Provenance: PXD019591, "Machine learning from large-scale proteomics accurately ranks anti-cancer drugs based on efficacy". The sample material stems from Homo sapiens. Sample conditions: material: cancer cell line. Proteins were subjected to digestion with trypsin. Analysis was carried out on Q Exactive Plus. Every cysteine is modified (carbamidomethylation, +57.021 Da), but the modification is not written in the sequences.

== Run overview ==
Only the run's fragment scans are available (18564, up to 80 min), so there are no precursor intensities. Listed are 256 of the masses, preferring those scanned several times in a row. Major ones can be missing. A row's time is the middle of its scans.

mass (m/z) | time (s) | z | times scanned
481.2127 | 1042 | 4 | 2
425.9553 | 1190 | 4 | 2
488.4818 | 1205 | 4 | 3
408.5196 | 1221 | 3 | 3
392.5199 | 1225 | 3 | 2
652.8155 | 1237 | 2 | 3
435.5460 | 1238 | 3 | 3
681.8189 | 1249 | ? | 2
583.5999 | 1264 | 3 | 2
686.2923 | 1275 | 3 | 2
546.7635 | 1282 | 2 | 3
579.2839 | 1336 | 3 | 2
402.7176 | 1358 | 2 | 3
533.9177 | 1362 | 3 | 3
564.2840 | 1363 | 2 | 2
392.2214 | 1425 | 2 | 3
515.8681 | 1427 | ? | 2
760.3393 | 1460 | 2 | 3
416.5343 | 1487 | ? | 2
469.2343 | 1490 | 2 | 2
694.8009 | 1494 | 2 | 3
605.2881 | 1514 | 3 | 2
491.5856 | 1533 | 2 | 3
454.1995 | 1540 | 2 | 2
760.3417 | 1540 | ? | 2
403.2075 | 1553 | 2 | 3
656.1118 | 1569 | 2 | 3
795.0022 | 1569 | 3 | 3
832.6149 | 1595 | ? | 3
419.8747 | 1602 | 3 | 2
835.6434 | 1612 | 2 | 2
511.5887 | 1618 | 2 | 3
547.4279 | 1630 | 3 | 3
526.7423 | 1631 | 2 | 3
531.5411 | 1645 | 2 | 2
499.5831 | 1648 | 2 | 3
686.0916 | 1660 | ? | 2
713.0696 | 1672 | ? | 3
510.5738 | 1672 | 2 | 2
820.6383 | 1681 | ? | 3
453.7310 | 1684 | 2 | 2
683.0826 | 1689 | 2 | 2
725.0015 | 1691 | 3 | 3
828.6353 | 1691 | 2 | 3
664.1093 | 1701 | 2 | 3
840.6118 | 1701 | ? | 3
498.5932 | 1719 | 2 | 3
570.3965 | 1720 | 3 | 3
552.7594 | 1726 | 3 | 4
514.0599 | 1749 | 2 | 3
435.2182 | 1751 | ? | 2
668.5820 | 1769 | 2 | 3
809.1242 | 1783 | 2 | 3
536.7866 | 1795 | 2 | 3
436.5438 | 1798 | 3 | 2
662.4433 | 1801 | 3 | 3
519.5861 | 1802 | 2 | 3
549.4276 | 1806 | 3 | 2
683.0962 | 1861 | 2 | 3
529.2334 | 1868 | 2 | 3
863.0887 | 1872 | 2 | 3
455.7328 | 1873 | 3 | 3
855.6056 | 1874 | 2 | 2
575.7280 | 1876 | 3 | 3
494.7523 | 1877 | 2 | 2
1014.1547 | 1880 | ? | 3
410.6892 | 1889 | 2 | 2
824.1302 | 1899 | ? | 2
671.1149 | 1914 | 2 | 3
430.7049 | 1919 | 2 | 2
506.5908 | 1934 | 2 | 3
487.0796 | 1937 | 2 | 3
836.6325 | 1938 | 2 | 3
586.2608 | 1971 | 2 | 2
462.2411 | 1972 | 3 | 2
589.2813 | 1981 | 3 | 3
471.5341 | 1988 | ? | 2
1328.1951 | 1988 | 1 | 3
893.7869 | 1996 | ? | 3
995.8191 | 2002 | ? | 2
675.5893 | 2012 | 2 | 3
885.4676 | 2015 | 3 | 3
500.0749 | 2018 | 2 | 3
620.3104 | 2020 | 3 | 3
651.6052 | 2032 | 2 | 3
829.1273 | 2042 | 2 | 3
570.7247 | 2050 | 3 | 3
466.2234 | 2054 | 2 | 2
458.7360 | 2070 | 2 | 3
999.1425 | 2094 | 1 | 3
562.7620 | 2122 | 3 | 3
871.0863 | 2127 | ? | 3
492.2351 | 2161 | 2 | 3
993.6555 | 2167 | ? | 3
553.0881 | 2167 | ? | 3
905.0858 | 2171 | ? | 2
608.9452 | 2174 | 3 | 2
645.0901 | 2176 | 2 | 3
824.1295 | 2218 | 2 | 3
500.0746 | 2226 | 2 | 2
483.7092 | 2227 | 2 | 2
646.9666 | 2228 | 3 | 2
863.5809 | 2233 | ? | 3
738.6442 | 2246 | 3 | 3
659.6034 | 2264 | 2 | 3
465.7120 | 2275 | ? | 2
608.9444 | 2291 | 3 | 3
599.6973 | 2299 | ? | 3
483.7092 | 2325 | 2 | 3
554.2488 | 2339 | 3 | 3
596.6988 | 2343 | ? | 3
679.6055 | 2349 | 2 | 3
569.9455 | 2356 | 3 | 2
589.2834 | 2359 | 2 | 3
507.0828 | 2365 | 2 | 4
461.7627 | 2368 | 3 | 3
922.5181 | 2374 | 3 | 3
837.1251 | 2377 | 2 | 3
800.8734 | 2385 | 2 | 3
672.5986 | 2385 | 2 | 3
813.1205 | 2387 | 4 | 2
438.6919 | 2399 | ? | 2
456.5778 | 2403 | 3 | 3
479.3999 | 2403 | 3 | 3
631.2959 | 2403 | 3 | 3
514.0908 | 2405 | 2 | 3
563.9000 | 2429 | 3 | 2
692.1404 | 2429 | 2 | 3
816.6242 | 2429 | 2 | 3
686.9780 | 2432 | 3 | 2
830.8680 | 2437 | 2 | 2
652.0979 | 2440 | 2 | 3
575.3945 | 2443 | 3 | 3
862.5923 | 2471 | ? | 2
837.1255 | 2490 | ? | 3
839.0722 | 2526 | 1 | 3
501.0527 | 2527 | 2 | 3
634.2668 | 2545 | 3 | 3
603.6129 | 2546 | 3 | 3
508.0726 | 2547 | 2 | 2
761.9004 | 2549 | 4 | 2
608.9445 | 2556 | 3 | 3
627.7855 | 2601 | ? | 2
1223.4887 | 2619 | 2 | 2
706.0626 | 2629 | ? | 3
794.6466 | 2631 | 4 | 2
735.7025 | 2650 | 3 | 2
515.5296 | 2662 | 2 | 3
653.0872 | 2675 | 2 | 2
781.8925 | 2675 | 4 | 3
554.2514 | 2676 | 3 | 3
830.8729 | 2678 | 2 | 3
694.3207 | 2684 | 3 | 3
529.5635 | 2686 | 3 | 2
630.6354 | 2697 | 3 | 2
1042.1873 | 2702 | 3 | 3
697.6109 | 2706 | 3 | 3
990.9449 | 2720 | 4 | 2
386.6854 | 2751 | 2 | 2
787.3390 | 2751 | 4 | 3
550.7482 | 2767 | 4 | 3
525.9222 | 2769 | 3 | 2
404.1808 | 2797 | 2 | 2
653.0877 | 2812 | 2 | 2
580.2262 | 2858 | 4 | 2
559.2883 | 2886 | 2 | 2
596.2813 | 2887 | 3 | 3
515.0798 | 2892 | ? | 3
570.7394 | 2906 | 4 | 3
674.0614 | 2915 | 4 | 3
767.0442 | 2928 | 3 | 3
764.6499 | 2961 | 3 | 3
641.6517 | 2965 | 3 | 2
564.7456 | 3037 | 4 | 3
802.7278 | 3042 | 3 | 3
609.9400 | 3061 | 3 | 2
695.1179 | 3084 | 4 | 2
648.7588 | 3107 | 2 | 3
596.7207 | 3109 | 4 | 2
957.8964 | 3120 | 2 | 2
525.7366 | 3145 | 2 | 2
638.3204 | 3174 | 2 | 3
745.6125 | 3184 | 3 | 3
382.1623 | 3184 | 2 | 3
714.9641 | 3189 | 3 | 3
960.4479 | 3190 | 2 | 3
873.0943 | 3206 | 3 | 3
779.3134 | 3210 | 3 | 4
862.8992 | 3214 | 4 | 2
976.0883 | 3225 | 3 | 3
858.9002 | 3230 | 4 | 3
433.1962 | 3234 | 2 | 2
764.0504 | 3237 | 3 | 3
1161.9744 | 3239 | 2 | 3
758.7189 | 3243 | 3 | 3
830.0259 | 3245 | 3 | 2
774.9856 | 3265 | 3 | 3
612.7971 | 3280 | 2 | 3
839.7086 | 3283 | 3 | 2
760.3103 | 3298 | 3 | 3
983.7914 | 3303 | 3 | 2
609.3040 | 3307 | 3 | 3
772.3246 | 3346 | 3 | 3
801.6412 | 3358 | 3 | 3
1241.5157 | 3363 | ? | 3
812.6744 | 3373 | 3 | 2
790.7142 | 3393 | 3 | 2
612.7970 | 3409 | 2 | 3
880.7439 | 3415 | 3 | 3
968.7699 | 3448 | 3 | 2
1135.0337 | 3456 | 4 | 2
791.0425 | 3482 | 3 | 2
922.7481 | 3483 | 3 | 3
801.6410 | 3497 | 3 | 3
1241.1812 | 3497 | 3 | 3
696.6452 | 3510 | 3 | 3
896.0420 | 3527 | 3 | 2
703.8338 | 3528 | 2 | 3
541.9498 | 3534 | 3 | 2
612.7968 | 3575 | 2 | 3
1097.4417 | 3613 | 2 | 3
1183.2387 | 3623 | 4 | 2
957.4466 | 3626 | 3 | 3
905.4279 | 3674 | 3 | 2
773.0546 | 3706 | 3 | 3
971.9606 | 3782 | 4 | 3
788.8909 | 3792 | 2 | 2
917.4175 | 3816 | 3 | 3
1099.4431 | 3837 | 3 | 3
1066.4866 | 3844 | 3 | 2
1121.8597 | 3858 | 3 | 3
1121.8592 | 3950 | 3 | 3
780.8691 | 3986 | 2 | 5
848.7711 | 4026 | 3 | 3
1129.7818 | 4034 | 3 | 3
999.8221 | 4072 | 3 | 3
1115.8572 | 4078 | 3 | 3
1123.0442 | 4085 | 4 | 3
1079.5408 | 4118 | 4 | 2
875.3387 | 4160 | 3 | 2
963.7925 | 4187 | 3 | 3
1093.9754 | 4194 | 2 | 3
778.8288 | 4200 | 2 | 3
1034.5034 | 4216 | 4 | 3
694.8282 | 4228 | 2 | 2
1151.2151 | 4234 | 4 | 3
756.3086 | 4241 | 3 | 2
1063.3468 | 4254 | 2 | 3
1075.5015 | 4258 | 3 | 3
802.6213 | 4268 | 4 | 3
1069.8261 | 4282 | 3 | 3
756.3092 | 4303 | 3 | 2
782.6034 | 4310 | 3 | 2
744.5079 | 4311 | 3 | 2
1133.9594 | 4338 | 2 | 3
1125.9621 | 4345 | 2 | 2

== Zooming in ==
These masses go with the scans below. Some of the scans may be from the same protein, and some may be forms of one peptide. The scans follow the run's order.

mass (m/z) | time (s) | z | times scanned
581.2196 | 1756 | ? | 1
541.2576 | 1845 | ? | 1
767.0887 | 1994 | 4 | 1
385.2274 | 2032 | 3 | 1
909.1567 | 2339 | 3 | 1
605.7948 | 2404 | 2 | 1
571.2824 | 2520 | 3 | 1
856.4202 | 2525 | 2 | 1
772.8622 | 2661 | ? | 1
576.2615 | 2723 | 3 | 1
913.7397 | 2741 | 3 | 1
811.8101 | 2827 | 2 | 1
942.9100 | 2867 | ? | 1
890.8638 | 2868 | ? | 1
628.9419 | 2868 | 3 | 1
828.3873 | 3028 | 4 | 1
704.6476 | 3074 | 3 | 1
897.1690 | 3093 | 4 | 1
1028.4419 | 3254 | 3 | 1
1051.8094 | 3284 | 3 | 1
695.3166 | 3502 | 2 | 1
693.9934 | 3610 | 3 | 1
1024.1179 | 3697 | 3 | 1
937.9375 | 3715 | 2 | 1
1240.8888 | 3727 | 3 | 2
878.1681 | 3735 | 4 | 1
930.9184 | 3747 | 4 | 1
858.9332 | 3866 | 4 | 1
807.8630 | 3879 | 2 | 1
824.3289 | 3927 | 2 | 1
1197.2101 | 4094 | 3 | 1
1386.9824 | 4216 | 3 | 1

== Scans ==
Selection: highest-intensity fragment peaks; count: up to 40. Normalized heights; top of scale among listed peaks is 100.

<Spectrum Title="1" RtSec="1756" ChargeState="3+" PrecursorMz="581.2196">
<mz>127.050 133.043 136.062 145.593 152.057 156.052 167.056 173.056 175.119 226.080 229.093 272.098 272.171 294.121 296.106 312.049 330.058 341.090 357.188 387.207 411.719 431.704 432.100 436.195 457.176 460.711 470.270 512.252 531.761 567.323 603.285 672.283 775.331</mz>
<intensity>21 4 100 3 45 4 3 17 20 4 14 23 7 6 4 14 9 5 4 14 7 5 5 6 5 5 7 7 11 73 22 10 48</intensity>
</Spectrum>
Marked peaks: y1 +R = 175.119, y2 +P = 272.171, y4 +PT = 470.270, y5 +P = 567.323, y7++ +HS(+79.97) = 436.195, b2 +GD = 173.056, y7-H3PO4++ = 387.207, y9-H3PO4++ = 512.252, y11-H3PO4++ = 672.283, imm C(cam) = 133.043
Proposed peptide: GDQCCYSHS(+79.97)PPTPR (very high, 98%)

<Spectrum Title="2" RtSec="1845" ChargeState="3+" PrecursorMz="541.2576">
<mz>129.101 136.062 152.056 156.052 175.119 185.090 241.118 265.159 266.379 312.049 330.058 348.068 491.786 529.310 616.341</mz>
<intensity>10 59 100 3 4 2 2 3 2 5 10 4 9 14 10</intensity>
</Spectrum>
Marked peaks: y1 +R = 175.119, y5 = 529.310, y5++ = 265.159, y6 +S = 616.341
Proposed peptide: SGKSPSPS(+79.97)PTSPGSLR (very low, 20%); else SGKSPS(+79.97)PSPTSPGSLR (very low, 20%); else SGKS(+79.97)PSPSPTSPGSLR (very low, 15%)
The peaks do not settle the modification site.

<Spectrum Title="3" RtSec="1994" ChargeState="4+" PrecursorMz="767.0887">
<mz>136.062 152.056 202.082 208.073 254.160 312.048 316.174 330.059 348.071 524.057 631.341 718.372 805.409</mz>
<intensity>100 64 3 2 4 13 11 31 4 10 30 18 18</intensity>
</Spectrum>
Marked peaks: no assignments
Proposed peptide: unknown

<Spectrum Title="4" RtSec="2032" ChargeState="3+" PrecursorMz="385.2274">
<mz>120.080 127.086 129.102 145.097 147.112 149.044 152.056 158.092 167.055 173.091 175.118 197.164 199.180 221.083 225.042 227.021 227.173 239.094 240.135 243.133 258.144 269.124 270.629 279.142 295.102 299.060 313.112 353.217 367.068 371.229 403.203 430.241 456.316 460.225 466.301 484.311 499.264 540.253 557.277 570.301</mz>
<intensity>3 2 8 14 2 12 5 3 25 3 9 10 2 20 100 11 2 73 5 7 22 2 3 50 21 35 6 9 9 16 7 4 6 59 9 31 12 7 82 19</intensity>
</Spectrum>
Marked peaks: y1 +R = 175.118, y3 +NN = 403.203, y4 +G = 460.225, y5 +P = 557.277, y5++ = 279.142, b2 +KE = 258.144, b3 +L = 371.229, b4 +L = 484.311, y1-NH3 = 158.092, y5-NH3 = 540.253, y5-NH3++ = 270.629, b2-H2O = 240.135, b3-H2O = 353.217, b4-H2O = 466.301, a4 = 456.316, LL-CO internal = 199.180, LL internal = 227.173, EL internal = 243.133, PGN internal = 269.124
Proposed peptide: KELLLPGNNR (very high, 99%)

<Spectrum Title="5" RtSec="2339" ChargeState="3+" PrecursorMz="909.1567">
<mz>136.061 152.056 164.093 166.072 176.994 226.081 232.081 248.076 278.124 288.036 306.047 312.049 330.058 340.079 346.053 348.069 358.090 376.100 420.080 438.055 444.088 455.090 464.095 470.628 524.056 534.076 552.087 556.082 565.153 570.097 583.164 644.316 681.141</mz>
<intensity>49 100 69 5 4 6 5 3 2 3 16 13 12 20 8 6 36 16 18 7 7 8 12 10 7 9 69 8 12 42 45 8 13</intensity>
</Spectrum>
Marked peaks: no assignments
Proposed peptide: unassigned

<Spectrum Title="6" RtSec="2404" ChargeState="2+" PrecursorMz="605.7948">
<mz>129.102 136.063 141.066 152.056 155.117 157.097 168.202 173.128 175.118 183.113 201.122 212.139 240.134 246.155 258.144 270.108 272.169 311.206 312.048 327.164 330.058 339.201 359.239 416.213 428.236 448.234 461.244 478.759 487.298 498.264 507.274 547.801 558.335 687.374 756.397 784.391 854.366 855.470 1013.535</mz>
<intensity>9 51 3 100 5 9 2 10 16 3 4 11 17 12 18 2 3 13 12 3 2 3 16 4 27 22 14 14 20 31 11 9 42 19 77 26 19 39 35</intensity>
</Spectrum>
Marked peaks: y1 +R = 175.118, y2 +A = 246.155, y3 +L = 359.239, y4 +Q = 487.298, y5 +A = 558.335, y6 +E = 687.374, y7 +S(+79.97) = 854.366, b2 +VG = 157.097, b3 +T = 258.144, y7-H3PO4 = 756.397, y8-H3PO4 = 855.470, y8-H3PO4++ = 428.236, y9-H3PO4++ = 478.759, y10-H3PO4 = 1013.535, y10-H3PO4++ = 507.274, b3-H2O = 240.134, b4-H2O = 339.201, a2 = 129.102, TV-CO internal = 173.128, TV-H2O internal = 183.113, TV internal = 201.122
Proposed peptide: VGTVS(+79.97)EAQLAR (very high, 99%)

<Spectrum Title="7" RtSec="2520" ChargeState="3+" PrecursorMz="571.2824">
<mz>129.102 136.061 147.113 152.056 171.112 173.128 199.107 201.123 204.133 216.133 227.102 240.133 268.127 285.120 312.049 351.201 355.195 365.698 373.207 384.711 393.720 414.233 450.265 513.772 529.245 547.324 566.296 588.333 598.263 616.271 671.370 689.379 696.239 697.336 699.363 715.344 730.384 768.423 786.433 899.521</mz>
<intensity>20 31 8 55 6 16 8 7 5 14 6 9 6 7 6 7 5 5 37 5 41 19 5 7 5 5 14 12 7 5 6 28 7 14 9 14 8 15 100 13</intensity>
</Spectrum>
Marked peaks: y1 +K = 147.113, y3 +PE = 373.207, y5 +SK = 588.333, y6 +T = 689.379, y7 +P = 786.433, y7++ = 393.720, y8 +L = 899.521, y8++ = 450.265, b2 +LS = 201.123, y1-H2O = 129.102, y3-H2O = 355.195, y6-H2O = 671.370, y7-H2O = 768.423, y7-H2O++ = 384.711, b5-H3PO4 = 529.245, b6-H3PO4 = 616.271, b6-H2O = 696.239, b7-H3PO4 = 715.344, a2 = 173.128, PT-CO internal = 171.112, PT internal = 199.107, SK internal = 216.133, PE internal = 227.102, PTSK internal = 414.233
Proposed peptide: LSQS(+79.97)MSVLPTSKPEK (moderate, 80%); else LSQSMS(+79.97)VLPTSKPEK (very low, 15%); else LS(+79.97)QSMSVLPTSKPEK (very low, 5%)
The peaks do not settle the modification site.

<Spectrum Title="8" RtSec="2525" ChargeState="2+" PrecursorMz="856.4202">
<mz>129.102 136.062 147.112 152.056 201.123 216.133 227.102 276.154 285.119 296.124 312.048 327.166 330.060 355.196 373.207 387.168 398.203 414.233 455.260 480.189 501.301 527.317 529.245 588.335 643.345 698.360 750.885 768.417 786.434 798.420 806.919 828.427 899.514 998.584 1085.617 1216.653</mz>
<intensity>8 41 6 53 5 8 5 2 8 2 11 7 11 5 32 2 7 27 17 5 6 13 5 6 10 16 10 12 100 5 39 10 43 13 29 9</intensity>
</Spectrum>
Marked peaks: y1 +K = 147.112, y2 +E = 276.154, y3 +P = 373.207, y4 +K = 501.301, y5 +S = 588.335, y7 +PT = 786.434, y8 +L = 899.514, y9 +V = 998.584, y10 +S = 1085.617, y11 +M = 1216.653, b2 +LS = 201.123, y1-H2O = 129.102, y3-H2O = 355.196, y7-H2O = 768.417, y12-H3PO4++ = 643.345, y14-H3PO4++ = 750.885, b4-H3PO4 = 398.203, b5-H3PO4 = 529.245, b8-H3PO4 = 828.427, SK internal = 216.133, PE internal = 227.102, PTSK internal = 414.233
Proposed peptide: LSQS(+79.97)MSVLPTSKPEK (very high, 98%)

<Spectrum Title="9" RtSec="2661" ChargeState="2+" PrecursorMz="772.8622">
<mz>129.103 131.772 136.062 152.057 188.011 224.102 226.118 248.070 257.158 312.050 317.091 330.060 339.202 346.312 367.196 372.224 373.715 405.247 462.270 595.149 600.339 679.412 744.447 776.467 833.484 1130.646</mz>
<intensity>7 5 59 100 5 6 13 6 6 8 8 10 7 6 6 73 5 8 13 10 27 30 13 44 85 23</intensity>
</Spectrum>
Marked peaks: y3 +PQK = 372.224, y6 +PPL = 679.412, y7 +P = 776.467, y8 +G = 833.484, y11 +PTV = 1130.646, b2 +CS = 248.070, y1-H2O = 129.103, y2-H2O = 257.158, y12-H3PO4++ = 600.339, b3-H3PO4 = 317.091, b5-H2O = 595.149, PQ internal = 226.118, LPQ internal = 339.202, PPPL internal = 405.247
Proposed peptide: CSS(+79.97)PTVGPPPLPQK (high, 90%)

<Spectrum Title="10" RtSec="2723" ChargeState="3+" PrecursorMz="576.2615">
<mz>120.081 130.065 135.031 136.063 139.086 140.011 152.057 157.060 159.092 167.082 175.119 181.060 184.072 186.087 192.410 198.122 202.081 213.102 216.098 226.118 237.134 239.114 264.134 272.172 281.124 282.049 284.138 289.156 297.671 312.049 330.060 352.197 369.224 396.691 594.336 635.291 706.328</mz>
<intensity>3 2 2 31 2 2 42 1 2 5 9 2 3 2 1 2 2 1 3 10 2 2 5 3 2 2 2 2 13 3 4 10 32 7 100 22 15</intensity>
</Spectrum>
Marked peaks: y1 +R = 175.119, y2 +P = 272.172, y3 +P = 369.224, y5 +PQ = 594.336, y5++ = 297.671, b3 +GGS(+79.97) = 282.049, y3-NH3 = 352.197, y5-NH3++ = 289.156, b3-H3PO4 = 184.072, b4-H3PO4 = 281.124, b7-H3PO4 = 635.291, b8-H3PO4 = 706.328, AN internal = 186.087, QP-CO internal = 198.122, NS internal = 202.081, SQ internal = 216.098, QP internal = 226.118, PW internal = 284.138, imm W = 159.092
Proposed peptide: GGS(+79.97)PPWAANSQPQPPR (high, 95%)

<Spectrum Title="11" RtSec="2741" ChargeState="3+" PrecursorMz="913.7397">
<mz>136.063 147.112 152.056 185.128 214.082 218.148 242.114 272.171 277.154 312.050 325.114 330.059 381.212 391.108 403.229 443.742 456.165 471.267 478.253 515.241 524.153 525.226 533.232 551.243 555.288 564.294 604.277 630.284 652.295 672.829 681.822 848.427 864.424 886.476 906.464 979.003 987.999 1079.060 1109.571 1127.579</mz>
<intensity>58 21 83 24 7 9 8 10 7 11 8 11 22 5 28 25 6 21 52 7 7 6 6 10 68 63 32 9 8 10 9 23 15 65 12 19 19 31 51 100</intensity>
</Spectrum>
Marked peaks: y1 +K = 147.112, y2 +A = 218.148, y3 +Y = 381.212, y8 = 886.476, y8++ = 443.742, y11 +PGS = 1127.579, y11++ = 564.294, y18++ = 906.464, y19++ +Y = 987.999, y9-H2O++ = 478.253, y11-H2O = 1109.571, y11-H2O++ = 555.288, y19-H2O++ = 979.003, y21-H3PO4++ = 1079.060, PGS internal = 242.114, IY internal = 277.154
Proposed peptide: T(+79.97)SSES(+79.97)IYSRPGSSIPGSPGHTIYAK (very low, 20%); else TS(+79.97)SES(+79.97)IYSRPGSSIPGSPGHTIYAK (very low, 20%); else T(+79.97)SSESIYSRPGSSIPGS(+79.97)PGHTIYAK (very low, 10%); else TS(+79.97)SESIYSRPGSSIPGS(+79.97)PGHTIYAK (very low, 10%)
The peaks do not settle the modification site.

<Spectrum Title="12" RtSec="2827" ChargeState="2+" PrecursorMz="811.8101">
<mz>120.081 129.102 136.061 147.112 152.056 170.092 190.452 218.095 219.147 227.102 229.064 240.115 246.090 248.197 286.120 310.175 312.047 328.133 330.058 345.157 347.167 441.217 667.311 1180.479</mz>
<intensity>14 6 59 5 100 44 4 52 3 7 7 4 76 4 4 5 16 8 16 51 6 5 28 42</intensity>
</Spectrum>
Marked peaks: y1 +K = 147.112, y2 +Y = 310.175, y3 +M = 441.217, y5 +PE = 667.311, b2 +NM = 246.090, b3 +V = 345.157, y1-H2O = 129.102, y10-H3PO4 = 1180.479, b2-NH3 = 229.064, b3-NH3 = 328.133, a2 = 218.095, PE internal = 227.102
Proposed peptide: NMVVDDDS(+79.97)PEMYK (very high, 99%)

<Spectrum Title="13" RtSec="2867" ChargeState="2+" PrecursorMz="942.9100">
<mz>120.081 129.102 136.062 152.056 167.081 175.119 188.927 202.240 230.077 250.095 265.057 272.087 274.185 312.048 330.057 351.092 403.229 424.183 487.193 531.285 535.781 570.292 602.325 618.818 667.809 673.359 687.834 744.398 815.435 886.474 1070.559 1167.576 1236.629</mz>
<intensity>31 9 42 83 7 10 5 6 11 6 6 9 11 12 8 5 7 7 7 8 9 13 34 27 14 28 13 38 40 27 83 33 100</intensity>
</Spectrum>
Marked peaks: y1 +R = 175.119, y2 +V = 274.185, y3 +E = 403.229, y4 +Q = 531.285, y5 +A = 602.325, y6 +A = 673.359, y7 +A = 744.398, y8 +A = 815.435, y9 +A = 886.474, y11 +PS = 1070.559, y11++ = 535.781, y13++ +PS(+79.97) = 667.809, b3 +DGG = 230.077, y12-H3PO4++ = 570.292, y13-H3PO4 = 1236.629, y13-H3PO4++ = 618.818, PS(+79.97) internal = 265.057, imm F = 120.081
Proposed peptide: DGGFSSPS(+79.97)PSAAAAAQEVR (very high, 99%)

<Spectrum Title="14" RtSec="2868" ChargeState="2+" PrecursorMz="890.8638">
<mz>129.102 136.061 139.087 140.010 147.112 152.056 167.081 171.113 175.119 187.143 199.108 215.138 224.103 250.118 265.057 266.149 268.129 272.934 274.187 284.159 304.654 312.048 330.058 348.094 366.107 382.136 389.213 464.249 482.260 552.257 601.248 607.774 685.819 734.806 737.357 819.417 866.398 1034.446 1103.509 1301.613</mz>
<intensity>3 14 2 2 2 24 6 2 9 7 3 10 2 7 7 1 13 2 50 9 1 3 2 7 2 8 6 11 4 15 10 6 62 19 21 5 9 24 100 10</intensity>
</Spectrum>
Marked peaks: y1 +R = 175.119, y2 +V = 274.187, y3 +D = 389.213, y6 +GYQ = 737.357, y7 +E = 866.398, y10++ +PS(+79.97)A = 601.248, b2 +TL = 215.138, b3 +S(+79.97) = 382.136, y10-H3PO4 = 1103.509, y10-H3PO4++ = 552.257, y12-H3PO4 = 1301.613, y13-H3PO4++ = 734.806, b3-H3PO4 = 284.159, b5-H3PO4 = 482.260, a2 = 187.143, PT-CO internal = 171.113, PT internal = 199.108, S(+79.97)P internal = 265.057, S(+79.97)PT-H2O internal = 348.094, S(+79.97)PT internal = 366.107
Proposed peptide: TLS(+79.97)PTPS(+79.97)AEGYQDVR (very high, 99%)

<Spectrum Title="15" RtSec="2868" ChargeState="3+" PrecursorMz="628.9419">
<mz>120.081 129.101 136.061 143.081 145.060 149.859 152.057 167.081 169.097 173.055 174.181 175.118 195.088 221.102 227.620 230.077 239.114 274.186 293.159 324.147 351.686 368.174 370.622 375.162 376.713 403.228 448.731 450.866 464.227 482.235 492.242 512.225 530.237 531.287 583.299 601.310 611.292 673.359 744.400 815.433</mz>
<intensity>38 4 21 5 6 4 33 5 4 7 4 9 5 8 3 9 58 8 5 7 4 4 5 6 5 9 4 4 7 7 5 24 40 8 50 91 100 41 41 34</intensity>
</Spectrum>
Marked peaks: y1 +R = 175.118, y2 +V = 274.186, y3 +E = 403.228, y4 +Q = 531.287, y6 +AA = 673.359, y7 +A = 744.400, y8 +A = 815.433, b2 +DG = 173.055, b3 +G = 230.077, a2 = 145.060, imm F = 120.081
Proposed peptide: DGGFSS(+79.97)PSPSAAAAAQEVR (low, 45%); else DGGFSSPS(+79.97)PSAAAAAQEVR (very low, 30%); else DGGFS(+79.97)SPSPSAAAAAQEVR (very low, 15%); else DGGFSSPSPS(+79.97)AAAAAQEVR (very low, 5%)
The peaks do not settle the modification site.

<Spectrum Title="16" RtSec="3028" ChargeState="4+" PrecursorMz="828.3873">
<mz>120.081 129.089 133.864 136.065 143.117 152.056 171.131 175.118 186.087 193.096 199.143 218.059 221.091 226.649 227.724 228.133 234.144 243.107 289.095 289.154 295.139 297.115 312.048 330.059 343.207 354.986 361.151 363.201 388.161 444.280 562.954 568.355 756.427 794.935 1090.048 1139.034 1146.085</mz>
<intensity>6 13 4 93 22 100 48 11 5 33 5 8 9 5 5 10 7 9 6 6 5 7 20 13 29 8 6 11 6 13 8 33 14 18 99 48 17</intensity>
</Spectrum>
Marked peaks: y1 +R = 175.118, y3 +PA = 343.207, y5 +PK = 568.355, y14+++ = 562.954, y20++ = 1139.034, b3 +GIG = 228.133, y14-H3PO4++ = 794.935, y20-H3PO4++ = 1090.048, a2 = 143.117, GAG internal = 186.087, GQG internal = 243.107, AGC internal = 289.095, CLS internal = 361.151, imm F = 120.081
Proposed peptide: GIGYGQGAGCLSTDTGEHLGLQFQQS(+79.97)PKPAR (low, 60%)

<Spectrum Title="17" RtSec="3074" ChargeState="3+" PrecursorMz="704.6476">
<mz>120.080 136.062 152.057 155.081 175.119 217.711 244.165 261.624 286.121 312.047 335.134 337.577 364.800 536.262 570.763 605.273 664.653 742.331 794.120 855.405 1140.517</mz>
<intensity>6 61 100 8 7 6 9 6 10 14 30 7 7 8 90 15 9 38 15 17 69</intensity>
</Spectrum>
Marked peaks: y2 +PK = 244.165, y5 +SNC = 605.273, y6 +H = 742.331, y7 +L = 855.405, y10 +PGM = 1140.517, y10++ = 570.763, PG internal = 155.081, PGM internal = 286.121, PGMLH internal = 536.262
Proposed peptide: QAS(+79.97)TVEYLPGMLHSNCPK (very low, 35%); else QAST(+79.97)VEYLPGMLHSNCPK (very low, 30%); else QASTVEY(+79.97)LPGMLHSNCPK (very low, 20%)
The peaks do not settle the modification site.

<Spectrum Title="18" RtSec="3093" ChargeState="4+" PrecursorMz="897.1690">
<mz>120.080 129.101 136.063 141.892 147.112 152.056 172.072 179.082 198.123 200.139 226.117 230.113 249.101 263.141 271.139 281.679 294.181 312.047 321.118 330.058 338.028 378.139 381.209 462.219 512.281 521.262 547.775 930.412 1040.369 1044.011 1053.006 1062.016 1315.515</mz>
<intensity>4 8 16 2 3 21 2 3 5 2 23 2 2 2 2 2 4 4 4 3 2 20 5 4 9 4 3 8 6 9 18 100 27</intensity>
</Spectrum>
Marked peaks: y1 +K = 147.112, y2 +F = 294.181, y3 +S = 381.209, y8 = 930.412, y19++ = 1062.016, b2 +AK = 200.139, y1-H2O = 129.101, y19-H2O++ = 1053.006, b5-H3PO4 = 512.281, PQ-CO internal = 198.123, PQ internal = 226.117, TQ internal = 230.113, imm F = 120.080
Proposed peptide: AKTQT(+79.97)PPVS(+79.97)PAPQPTEERLPSSPVYEDAASFK (very low, 30%); else AKTQT(+79.97)PPVSPAPQPTEERLPSS(+79.97)PVYEDAASFK (very low, 10%); else AKT(+79.97)QTPPVS(+79.97)PAPQPTEERLPSSPVYEDAASFK (very low, 5%); else AKTQTPPVS(+79.97)PAPQPTEERLPSS(+79.97)PVYEDAASFK (very low, 5%)
The peaks do not settle the modification site.

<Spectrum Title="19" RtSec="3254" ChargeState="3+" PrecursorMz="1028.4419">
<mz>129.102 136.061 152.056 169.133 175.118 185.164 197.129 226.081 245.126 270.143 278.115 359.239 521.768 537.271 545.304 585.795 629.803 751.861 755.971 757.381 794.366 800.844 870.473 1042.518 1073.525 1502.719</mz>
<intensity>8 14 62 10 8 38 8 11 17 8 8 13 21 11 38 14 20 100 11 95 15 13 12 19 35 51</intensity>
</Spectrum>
Marked peaks: no assignments
Proposed peptide: no peptide assigned

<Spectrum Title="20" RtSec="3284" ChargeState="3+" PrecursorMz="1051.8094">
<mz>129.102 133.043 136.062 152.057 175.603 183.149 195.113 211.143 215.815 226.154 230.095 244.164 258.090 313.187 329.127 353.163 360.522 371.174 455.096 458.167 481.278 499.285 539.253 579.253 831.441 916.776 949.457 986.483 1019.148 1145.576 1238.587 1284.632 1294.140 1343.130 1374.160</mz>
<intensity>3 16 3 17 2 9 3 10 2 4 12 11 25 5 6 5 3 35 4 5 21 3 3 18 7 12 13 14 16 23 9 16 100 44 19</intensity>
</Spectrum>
Marked peaks: y2 +PK = 244.164, y5 +PAS(+79.97) = 579.253, b2 +LP = 211.143, b3 +C = 371.174, y1-H2O = 129.102, y2-H2O = 226.154, y3-H3PO4 = 313.187, y5-H3PO4 = 481.278, y24-H3PO4++ = 1343.130, b3-H2O = 353.163, a2 = 183.149, precursor-H3PO4+++ = 1019.148, CPA internal = 329.127, CPAE internal = 458.167, imm C(cam) = 133.043
Proposed peptide: LPCPAEGEAELELRVS(+79.97)EDEEKLPAS(+79.97)PK (low, 60%)

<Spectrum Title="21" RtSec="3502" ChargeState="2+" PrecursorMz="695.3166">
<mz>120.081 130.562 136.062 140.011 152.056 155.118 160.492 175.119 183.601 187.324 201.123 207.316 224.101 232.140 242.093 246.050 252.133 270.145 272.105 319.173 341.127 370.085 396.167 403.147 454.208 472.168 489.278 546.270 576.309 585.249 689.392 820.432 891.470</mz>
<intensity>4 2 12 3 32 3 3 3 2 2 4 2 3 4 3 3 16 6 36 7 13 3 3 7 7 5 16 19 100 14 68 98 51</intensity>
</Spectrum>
Marked peaks: y1 +R = 175.119, y2 +G = 232.140, y3 +S = 319.173, y5 +GL = 489.278, y6 +S = 576.309, y7 +I = 689.392, y8 +M = 820.432, y9 +A = 891.470, b2 +LS = 201.123, y11-H3PO4++ = 546.270, b3-H3PO4 = 270.145, S(+79.97)MA internal = 370.085
Proposed peptide: LSS(+79.97)MAMISGLSGR (very high, 98%)

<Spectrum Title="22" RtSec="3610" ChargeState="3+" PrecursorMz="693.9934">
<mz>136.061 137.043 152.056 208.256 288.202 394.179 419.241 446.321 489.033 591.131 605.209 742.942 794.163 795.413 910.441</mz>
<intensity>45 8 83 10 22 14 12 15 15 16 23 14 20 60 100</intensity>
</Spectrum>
Marked peaks: y3 +RPF = 419.241, y6 +FTQ = 795.413, y7 +D = 910.441, b6 = 605.209
Proposed peptide: S(+79.97)HSVGGPLQNIDFTQRPF (low, 40%); else SHS(+79.97)VGGPLQNIDFTQRPF (very low, 15%)
The peaks do not settle the modification site.

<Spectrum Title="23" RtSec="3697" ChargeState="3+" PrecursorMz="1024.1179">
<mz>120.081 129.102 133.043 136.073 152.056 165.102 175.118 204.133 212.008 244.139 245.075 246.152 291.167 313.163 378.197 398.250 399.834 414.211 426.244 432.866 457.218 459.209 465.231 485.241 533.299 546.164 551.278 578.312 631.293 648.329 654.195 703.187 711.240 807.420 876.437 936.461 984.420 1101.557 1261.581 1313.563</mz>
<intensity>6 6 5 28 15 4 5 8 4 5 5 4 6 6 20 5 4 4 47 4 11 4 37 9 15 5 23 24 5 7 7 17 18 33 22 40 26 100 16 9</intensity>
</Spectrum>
Marked peaks: y2 +GK = 204.133, y3 +S = 291.167, y4 +S = 378.197, y5 +S = 465.231, y6 +L = 578.312, y8 +TQ = 807.420, y9 +E = 936.461, b2 +RS = 244.139, b8 = 984.420, b11 +TLD = 1313.563, y1-H2O = 129.102, b3-H3PO4 = 313.163, b4-H3PO4 = 426.244, DE internal = 245.075, ETLD internal = 459.209, imm F = 120.081, imm Y = 136.073
Proposed peptide: RSS(+79.97)LPSFETLDYGDEEDIETQLSSSGK (moderate, 70%); else RS(+79.97)SLPSFETLDYGDEEDIETQLSSSGK (very low, 15%)
The peaks do not settle the modification site.

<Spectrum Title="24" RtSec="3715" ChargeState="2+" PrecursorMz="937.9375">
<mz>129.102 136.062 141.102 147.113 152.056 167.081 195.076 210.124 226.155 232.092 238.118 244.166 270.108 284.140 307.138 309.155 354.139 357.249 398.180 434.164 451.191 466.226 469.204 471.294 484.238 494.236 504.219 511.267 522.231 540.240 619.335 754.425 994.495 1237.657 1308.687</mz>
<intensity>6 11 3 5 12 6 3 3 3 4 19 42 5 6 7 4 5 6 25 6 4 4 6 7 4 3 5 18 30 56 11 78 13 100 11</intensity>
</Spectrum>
Marked peaks: y1 +K = 147.113, y2 +P = 244.166, y3 +L = 357.249, y4 +N = 471.294, y6 +PW = 754.425, y11 = 1237.657, y11++ = 619.335, y12 +A = 1308.687, b3 +SGS = 232.092, y1-H2O = 129.102, y2-H2O = 226.155, b6-H3PO4 = 469.204, b7-H3PO4 = 540.240, PGD internal = 270.108, PW internal = 284.140, PWN internal = 398.180, PGDTL internal = 484.238, LPWN internal = 511.267
Proposed peptide: SGSAS(+79.97)PAPGDTLPWNLPK (high, 90%)

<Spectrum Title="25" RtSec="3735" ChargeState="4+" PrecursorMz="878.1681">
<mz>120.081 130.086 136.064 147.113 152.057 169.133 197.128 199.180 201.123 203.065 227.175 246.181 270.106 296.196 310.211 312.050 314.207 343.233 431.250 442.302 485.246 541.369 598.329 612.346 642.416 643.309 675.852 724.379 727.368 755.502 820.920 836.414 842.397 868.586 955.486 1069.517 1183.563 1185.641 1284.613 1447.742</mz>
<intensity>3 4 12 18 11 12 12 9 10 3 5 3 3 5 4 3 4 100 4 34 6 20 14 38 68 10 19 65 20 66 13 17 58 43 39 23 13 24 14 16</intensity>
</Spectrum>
Marked peaks: y1 +K = 147.113, y2 +V = 246.181, y3 +P = 343.233, y4 +V = 442.302, y5 +V = 541.369, y6 +T = 642.416, y7 +I = 755.502, y8 +L = 868.586, b4 = 485.246, b5 +I = 598.329, b6 +E = 727.368, b7 +D = 842.397, b8 +I = 955.486, b9 +N = 1069.517, b10 +N = 1183.563, b11 +T = 1284.613, y1-NH3 = 130.086, VP-CO internal = 169.133, VP internal = 197.128, LL-CO internal = 199.180, SL internal = 201.123, DS internal = 203.065, LL internal = 227.175, VVP internal = 296.196, SLL internal = 314.207
Proposed peptide: RAEQIEDINNTGTES(+79.97)ASEEGDDSLLITVVPVK (very low, 25%); else RAEQIEDINNTGTESAS(+79.97)EEGDDSLLITVVPVK (very low, 25%); else RAEQIEDINNTGTESASEEGDDS(+79.97)LLITVVPVK (very low, 25%); else RAEQIEDINNTGT(+79.97)ESASEEGDDSLLITVVPVK (very low, 20%)
The peaks do not settle the modification site.

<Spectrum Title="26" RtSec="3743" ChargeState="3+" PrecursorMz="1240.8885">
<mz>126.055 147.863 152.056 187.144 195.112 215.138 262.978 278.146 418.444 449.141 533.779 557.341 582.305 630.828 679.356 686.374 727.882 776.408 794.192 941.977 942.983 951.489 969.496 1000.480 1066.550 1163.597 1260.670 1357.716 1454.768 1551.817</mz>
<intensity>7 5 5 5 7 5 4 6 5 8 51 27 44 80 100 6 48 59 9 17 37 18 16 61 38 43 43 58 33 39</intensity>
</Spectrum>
Marked peaks: y5 = 557.341, y6 +E = 686.374, y9 +PGE = 969.496, y10 +P = 1066.550, y10++ = 533.779, y11 +P = 1163.597, y11++ = 582.305, y12 +P = 1260.670, y12++ = 630.828, y13 +P = 1357.716, y13++ = 679.356, y14 +P = 1454.768, y14++ = 727.882, y15 +P = 1551.817, y15++ = 776.408, y19++ = 1000.480, b2 +TL = 215.138, y9-H2O = 951.489, a2 = 187.144, PP internal = 195.112, PPSS(+79.97) internal = 449.141
Proposed peptide: TLGSQS(+79.97)FNTSDSAMLTPPSS(+79.97)PPPPPPPGEEPATLR (very low, 15%); else TLGS(+79.97)QSFNTSDSAMLTPPSS(+79.97)PPPPPPPGEEPATLR (very low, 15%); else T(+79.97)LGSQSFNTSDSAMLTPPSS(+79.97)PPPPPPPGEEPATLR (very low, 10%); else TLGSQSFNTSDSAMLT(+79.97)PPSS(+79.97)PPPPPPPGEEPATLR (very low, 10%)
The peaks do not settle the modification site.

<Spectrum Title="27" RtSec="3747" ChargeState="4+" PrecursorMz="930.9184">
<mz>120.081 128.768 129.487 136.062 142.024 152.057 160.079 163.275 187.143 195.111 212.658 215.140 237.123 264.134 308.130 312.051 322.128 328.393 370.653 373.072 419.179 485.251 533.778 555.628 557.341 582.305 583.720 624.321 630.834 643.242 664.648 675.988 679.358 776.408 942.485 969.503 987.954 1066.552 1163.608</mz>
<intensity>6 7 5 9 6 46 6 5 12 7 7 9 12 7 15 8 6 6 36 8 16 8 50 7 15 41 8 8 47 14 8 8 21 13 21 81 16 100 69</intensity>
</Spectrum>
Marked peaks: no assignments
Proposed peptide: unidentified

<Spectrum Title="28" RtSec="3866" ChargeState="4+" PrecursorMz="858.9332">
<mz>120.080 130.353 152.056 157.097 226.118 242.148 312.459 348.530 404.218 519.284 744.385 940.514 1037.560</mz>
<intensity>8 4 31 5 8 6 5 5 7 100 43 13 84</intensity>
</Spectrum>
Marked peaks: y3 +QEK = 404.218, y7 = 744.385, y9 +PV = 940.514, y10 +P = 1037.560, y10++ = 519.284, PQ internal = 226.118, QL internal = 242.148, imm F = 120.080
Proposed peptide: S(+79.97)PQESALLFIPVHSPSTEGPQLPPVPAATQEK (very low, 25%); else SPQESALLFIPVHS(+79.97)PSTEGPQLPPVPAATQEK (very low, 20%); else SPQES(+79.97)ALLFIPVHSPSTEGPQLPPVPAATQEK (very low, 10%)
The peaks do not settle the modification site.

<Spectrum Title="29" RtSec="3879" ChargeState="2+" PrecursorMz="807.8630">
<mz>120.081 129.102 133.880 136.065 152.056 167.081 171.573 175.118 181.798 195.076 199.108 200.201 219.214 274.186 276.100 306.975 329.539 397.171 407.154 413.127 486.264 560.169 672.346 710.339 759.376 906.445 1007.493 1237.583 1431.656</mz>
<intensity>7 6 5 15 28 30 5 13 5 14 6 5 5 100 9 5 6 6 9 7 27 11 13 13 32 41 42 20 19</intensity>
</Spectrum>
Marked peaks: y1 +R = 175.118, y2 +V = 274.186, y4 +PD = 486.264, y5 +W = 672.346, y6 +S = 759.376, y7 +F = 906.445, y8 +T = 1007.493, y10 +TE = 1237.583, PT internal = 199.108, imm F = 120.081
Proposed peptide: LS(+79.97)PTETFSWPDVR (very high, 99%)

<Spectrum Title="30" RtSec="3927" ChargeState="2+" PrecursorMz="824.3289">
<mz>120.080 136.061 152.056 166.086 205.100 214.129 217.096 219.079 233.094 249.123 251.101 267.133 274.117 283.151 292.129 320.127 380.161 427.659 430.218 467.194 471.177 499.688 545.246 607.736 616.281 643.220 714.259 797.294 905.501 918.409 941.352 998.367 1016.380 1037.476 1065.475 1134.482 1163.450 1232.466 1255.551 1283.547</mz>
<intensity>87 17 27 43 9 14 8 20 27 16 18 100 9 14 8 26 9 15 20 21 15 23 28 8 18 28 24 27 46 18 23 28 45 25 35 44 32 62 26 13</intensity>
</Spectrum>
Marked peaks: y1 +F = 166.086, y2 +T = 267.133, b2 +RG = 214.129, b5 +S(+79.97)FD = 643.220, b6 +A = 714.259, b10 = 1016.380, b11 +F = 1163.450, y2-H2O = 249.123, y3-H2O = 380.161, y4-H2O = 467.194, b3-H3PO4 = 283.151, b4-H3PO4 = 430.218, b5-H3PO4 = 545.246, b6-H3PO4 = 616.281, b7-H2O = 797.294, b8-H2O++ = 427.659, b9-H2O = 941.352, b9-H2O++ = 471.177, b10-H3PO4 = 918.409, b10-H2O = 998.367, b10-H2O++ = 499.688, b11-H3PO4 = 1065.475, b12-H2O = 1232.466, b13-H3PO4 = 1283.547, MT-CO internal = 205.100, SM internal = 219.079, MT internal = 233.094, SGF-H2O internal = 274.117, SGF internal = 292.129, SMT internal = 320.127, imm F = 120.080
Proposed peptide: RGS(+79.97)FDATGSGFSMTF (very high, 99%)

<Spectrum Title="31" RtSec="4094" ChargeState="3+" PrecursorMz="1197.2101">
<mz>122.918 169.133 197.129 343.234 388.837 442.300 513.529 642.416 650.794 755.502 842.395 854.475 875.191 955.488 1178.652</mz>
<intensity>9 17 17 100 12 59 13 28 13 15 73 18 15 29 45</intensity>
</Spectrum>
Marked peaks: y3 +PVK = 343.234, y4 +V = 442.300, y6 +TV = 642.416, y7 +I = 755.502, b7 = 842.395, b8 +I = 955.488, VP-CO internal = 169.133, VP internal = 197.129
Proposed peptide: RAEQIEDINNTGTES(+79.97)ASEEGDDS(+79.97)LLITVVPVK (very low, 10%); else RAEQIEDINNTGTESAS(+79.97)EEGDDS(+79.97)LLITVVPVK (very low, 10%); else RAEQIEDINNTGTES(+79.97)AS(+79.97)EEGDDSLLITVVPVK (very low, 10%); else RAEQIEDINNT(+79.97)GTESASEEGDDS(+79.97)LLITVVPVK (very low, 5%)
The peaks do not settle the modification site.

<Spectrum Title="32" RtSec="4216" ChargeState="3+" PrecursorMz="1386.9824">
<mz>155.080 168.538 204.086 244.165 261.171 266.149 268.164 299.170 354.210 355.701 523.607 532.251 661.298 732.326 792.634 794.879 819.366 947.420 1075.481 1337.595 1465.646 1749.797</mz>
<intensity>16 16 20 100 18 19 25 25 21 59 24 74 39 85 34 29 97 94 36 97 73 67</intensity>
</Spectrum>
Marked peaks: y2 +PK = 244.165, y4 +CQ = 532.251, y5 +E = 661.298, y6 +A = 732.326, y7 +S = 819.366, y8 +Q = 947.420, y9 +Q = 1075.481, y11 +DF = 1337.595, y12 +Q = 1465.646, b2 +GP = 155.080, b3 +L = 268.164, b19 = 1749.797, y3-H2O = 354.210, LGQ internal = 299.170
Proposed peptide: GPLPSPTAGLEESSGQGPSS(+79.97)PVALLGQVQDFQQSAECQPK (low, 40%); else GPLPS(+79.97)PTAGLEESSGQGPSSPVALLGQVQDFQQSAECQPK (very low, 20%); else GPLPSPTAGLEESSGQGPS(+79.97)SPVALLGQVQDFQQSAECQPK (very low, 10%); else GPLPSPTAGLEES(+79.97)SGQGPSSPVALLGQVQDFQQSAECQPK (very low, 5%)
The peaks do not settle the modification site.

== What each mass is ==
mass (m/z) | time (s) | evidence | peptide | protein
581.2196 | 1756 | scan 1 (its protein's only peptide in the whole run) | GDQCCYSHS(+79.97)PPTPR | TRMT1 (rests on one peptide)
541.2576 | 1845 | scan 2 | SGKSPSPS(+79.97)PTSPGSLR (only a guess) | DCLK1, if the peptide is right
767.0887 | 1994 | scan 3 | unlabelled | -
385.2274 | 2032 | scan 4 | KELLLPGNNR | ICAM1
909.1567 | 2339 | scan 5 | unlabelled | -
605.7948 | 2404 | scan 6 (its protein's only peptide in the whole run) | VGTVS(+79.97)EAQLAR | MYOF (rests on one peptide)
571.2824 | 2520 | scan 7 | LSQS(+79.97)MSVLPTSKPEK (site uncertain) | RAB11FIP1
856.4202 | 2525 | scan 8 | LSQS(+79.97)MSVLPTSKPEK | RAB11FIP1
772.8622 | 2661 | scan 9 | CSS(+79.97)PTVGPPPLPQK | PPFIBP2
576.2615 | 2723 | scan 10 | GGS(+79.97)PPWAANSQPQPPR | MYLK
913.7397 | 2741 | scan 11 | T(+79.97)SSES(+79.97)IYSRPGSSIPGSPGHTIYAK (only a guess) | ABLIM1, if the peptide is right
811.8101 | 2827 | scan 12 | NMVVDDDS(+79.97)PEMYK | NEXN
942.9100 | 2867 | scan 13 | DGGFSSPS(+79.97)PSAAAAAQEVR | CUL4B
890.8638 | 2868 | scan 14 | TLS(+79.97)PTPS(+79.97)AEGYQDVR | ABLIM1
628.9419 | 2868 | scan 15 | DGGFSS(+79.97)PSPSAAAAAQEVR (site uncertain) | CUL4B
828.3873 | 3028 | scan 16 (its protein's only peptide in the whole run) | GIGYGQGAGCLSTDTGEHLGLQFQQS(+79.97)PKPAR (uncertain) | CSRP3, if the peptide is right (rests on one peptide)
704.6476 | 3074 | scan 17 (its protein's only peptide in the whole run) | QAS(+79.97)TVEYLPGMLHSNCPK (site uncertain) | SMG8 (rests on one peptide)
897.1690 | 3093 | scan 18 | AKTQT(+79.97)PPVS(+79.97)PAPQPTEERLPSSPVYEDAASFK (only a guess) | CTTN, if the peptide is right
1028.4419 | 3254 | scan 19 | unlabelled | -
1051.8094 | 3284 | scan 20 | LPCPAEGEAELELRVS(+79.97)EDEEKLPAS(+79.97)PK (uncertain) | MICAL3, if the peptide is right
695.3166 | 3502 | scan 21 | LSS(+79.97)MAMISGLSGR | MYLK
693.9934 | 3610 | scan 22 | S(+79.97)HSVGGPLQNIDFTQRPF (only a guess) | DENND4C, if the peptide is right
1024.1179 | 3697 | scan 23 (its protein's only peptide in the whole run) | RSS(+79.97)LPSFETLDYGDEEDIETQLSSSGK (site uncertain) | CEP89 (rests on one peptide)
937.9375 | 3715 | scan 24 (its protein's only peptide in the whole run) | SGSAS(+79.97)PAPGDTLPWNLPK | DST (rests on one peptide)
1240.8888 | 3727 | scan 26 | TLGSQS(+79.97)FNTSDSAMLTPPSS(+79.97)PPPPPPPGEEPATLR (only a guess) | MICAL3, if the peptide is right
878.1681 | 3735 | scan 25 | RAEQIEDINNTGTES(+79.97)ASEEGDDSLLITVVPVK (site uncertain) | NEXN
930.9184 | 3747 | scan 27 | unlabelled | -
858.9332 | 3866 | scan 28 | S(+79.97)PQESALLFIPVHSPSTEGPQLPPVPAATQEK (only a guess) | MICAL3, if the peptide is right
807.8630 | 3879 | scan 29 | LS(+79.97)PTETFSWPDVR | PLEKHG3
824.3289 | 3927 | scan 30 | RGS(+79.97)FDATGSGFSMTF | PLEC
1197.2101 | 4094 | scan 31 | RAEQIEDINNTGTES(+79.97)ASEEGDDS(+79.97)LLITVVPVK (only a guess) | NEXN, if the peptide is right
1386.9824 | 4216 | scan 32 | GPLPSPTAGLEESSGQGPSS(+79.97)PVALLGQVQDFQQSAECQPK (only a guess) | PLEKHG3, if the peptide is right

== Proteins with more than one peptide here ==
- Scans 10 and 21: 2 peptides of Myosin light chain kinase, smooth muscle (MYLK, Q15746). These scans cover residues 303-318 and 1758-1770 of its 1914 residues.
- Scans 12 and 25: 2 peptides of Nexilin (NEXN, Q0ZGT2). These scans cover residues 146-177 and 350-362 of its 675 residues. Scan 31 may belong here too.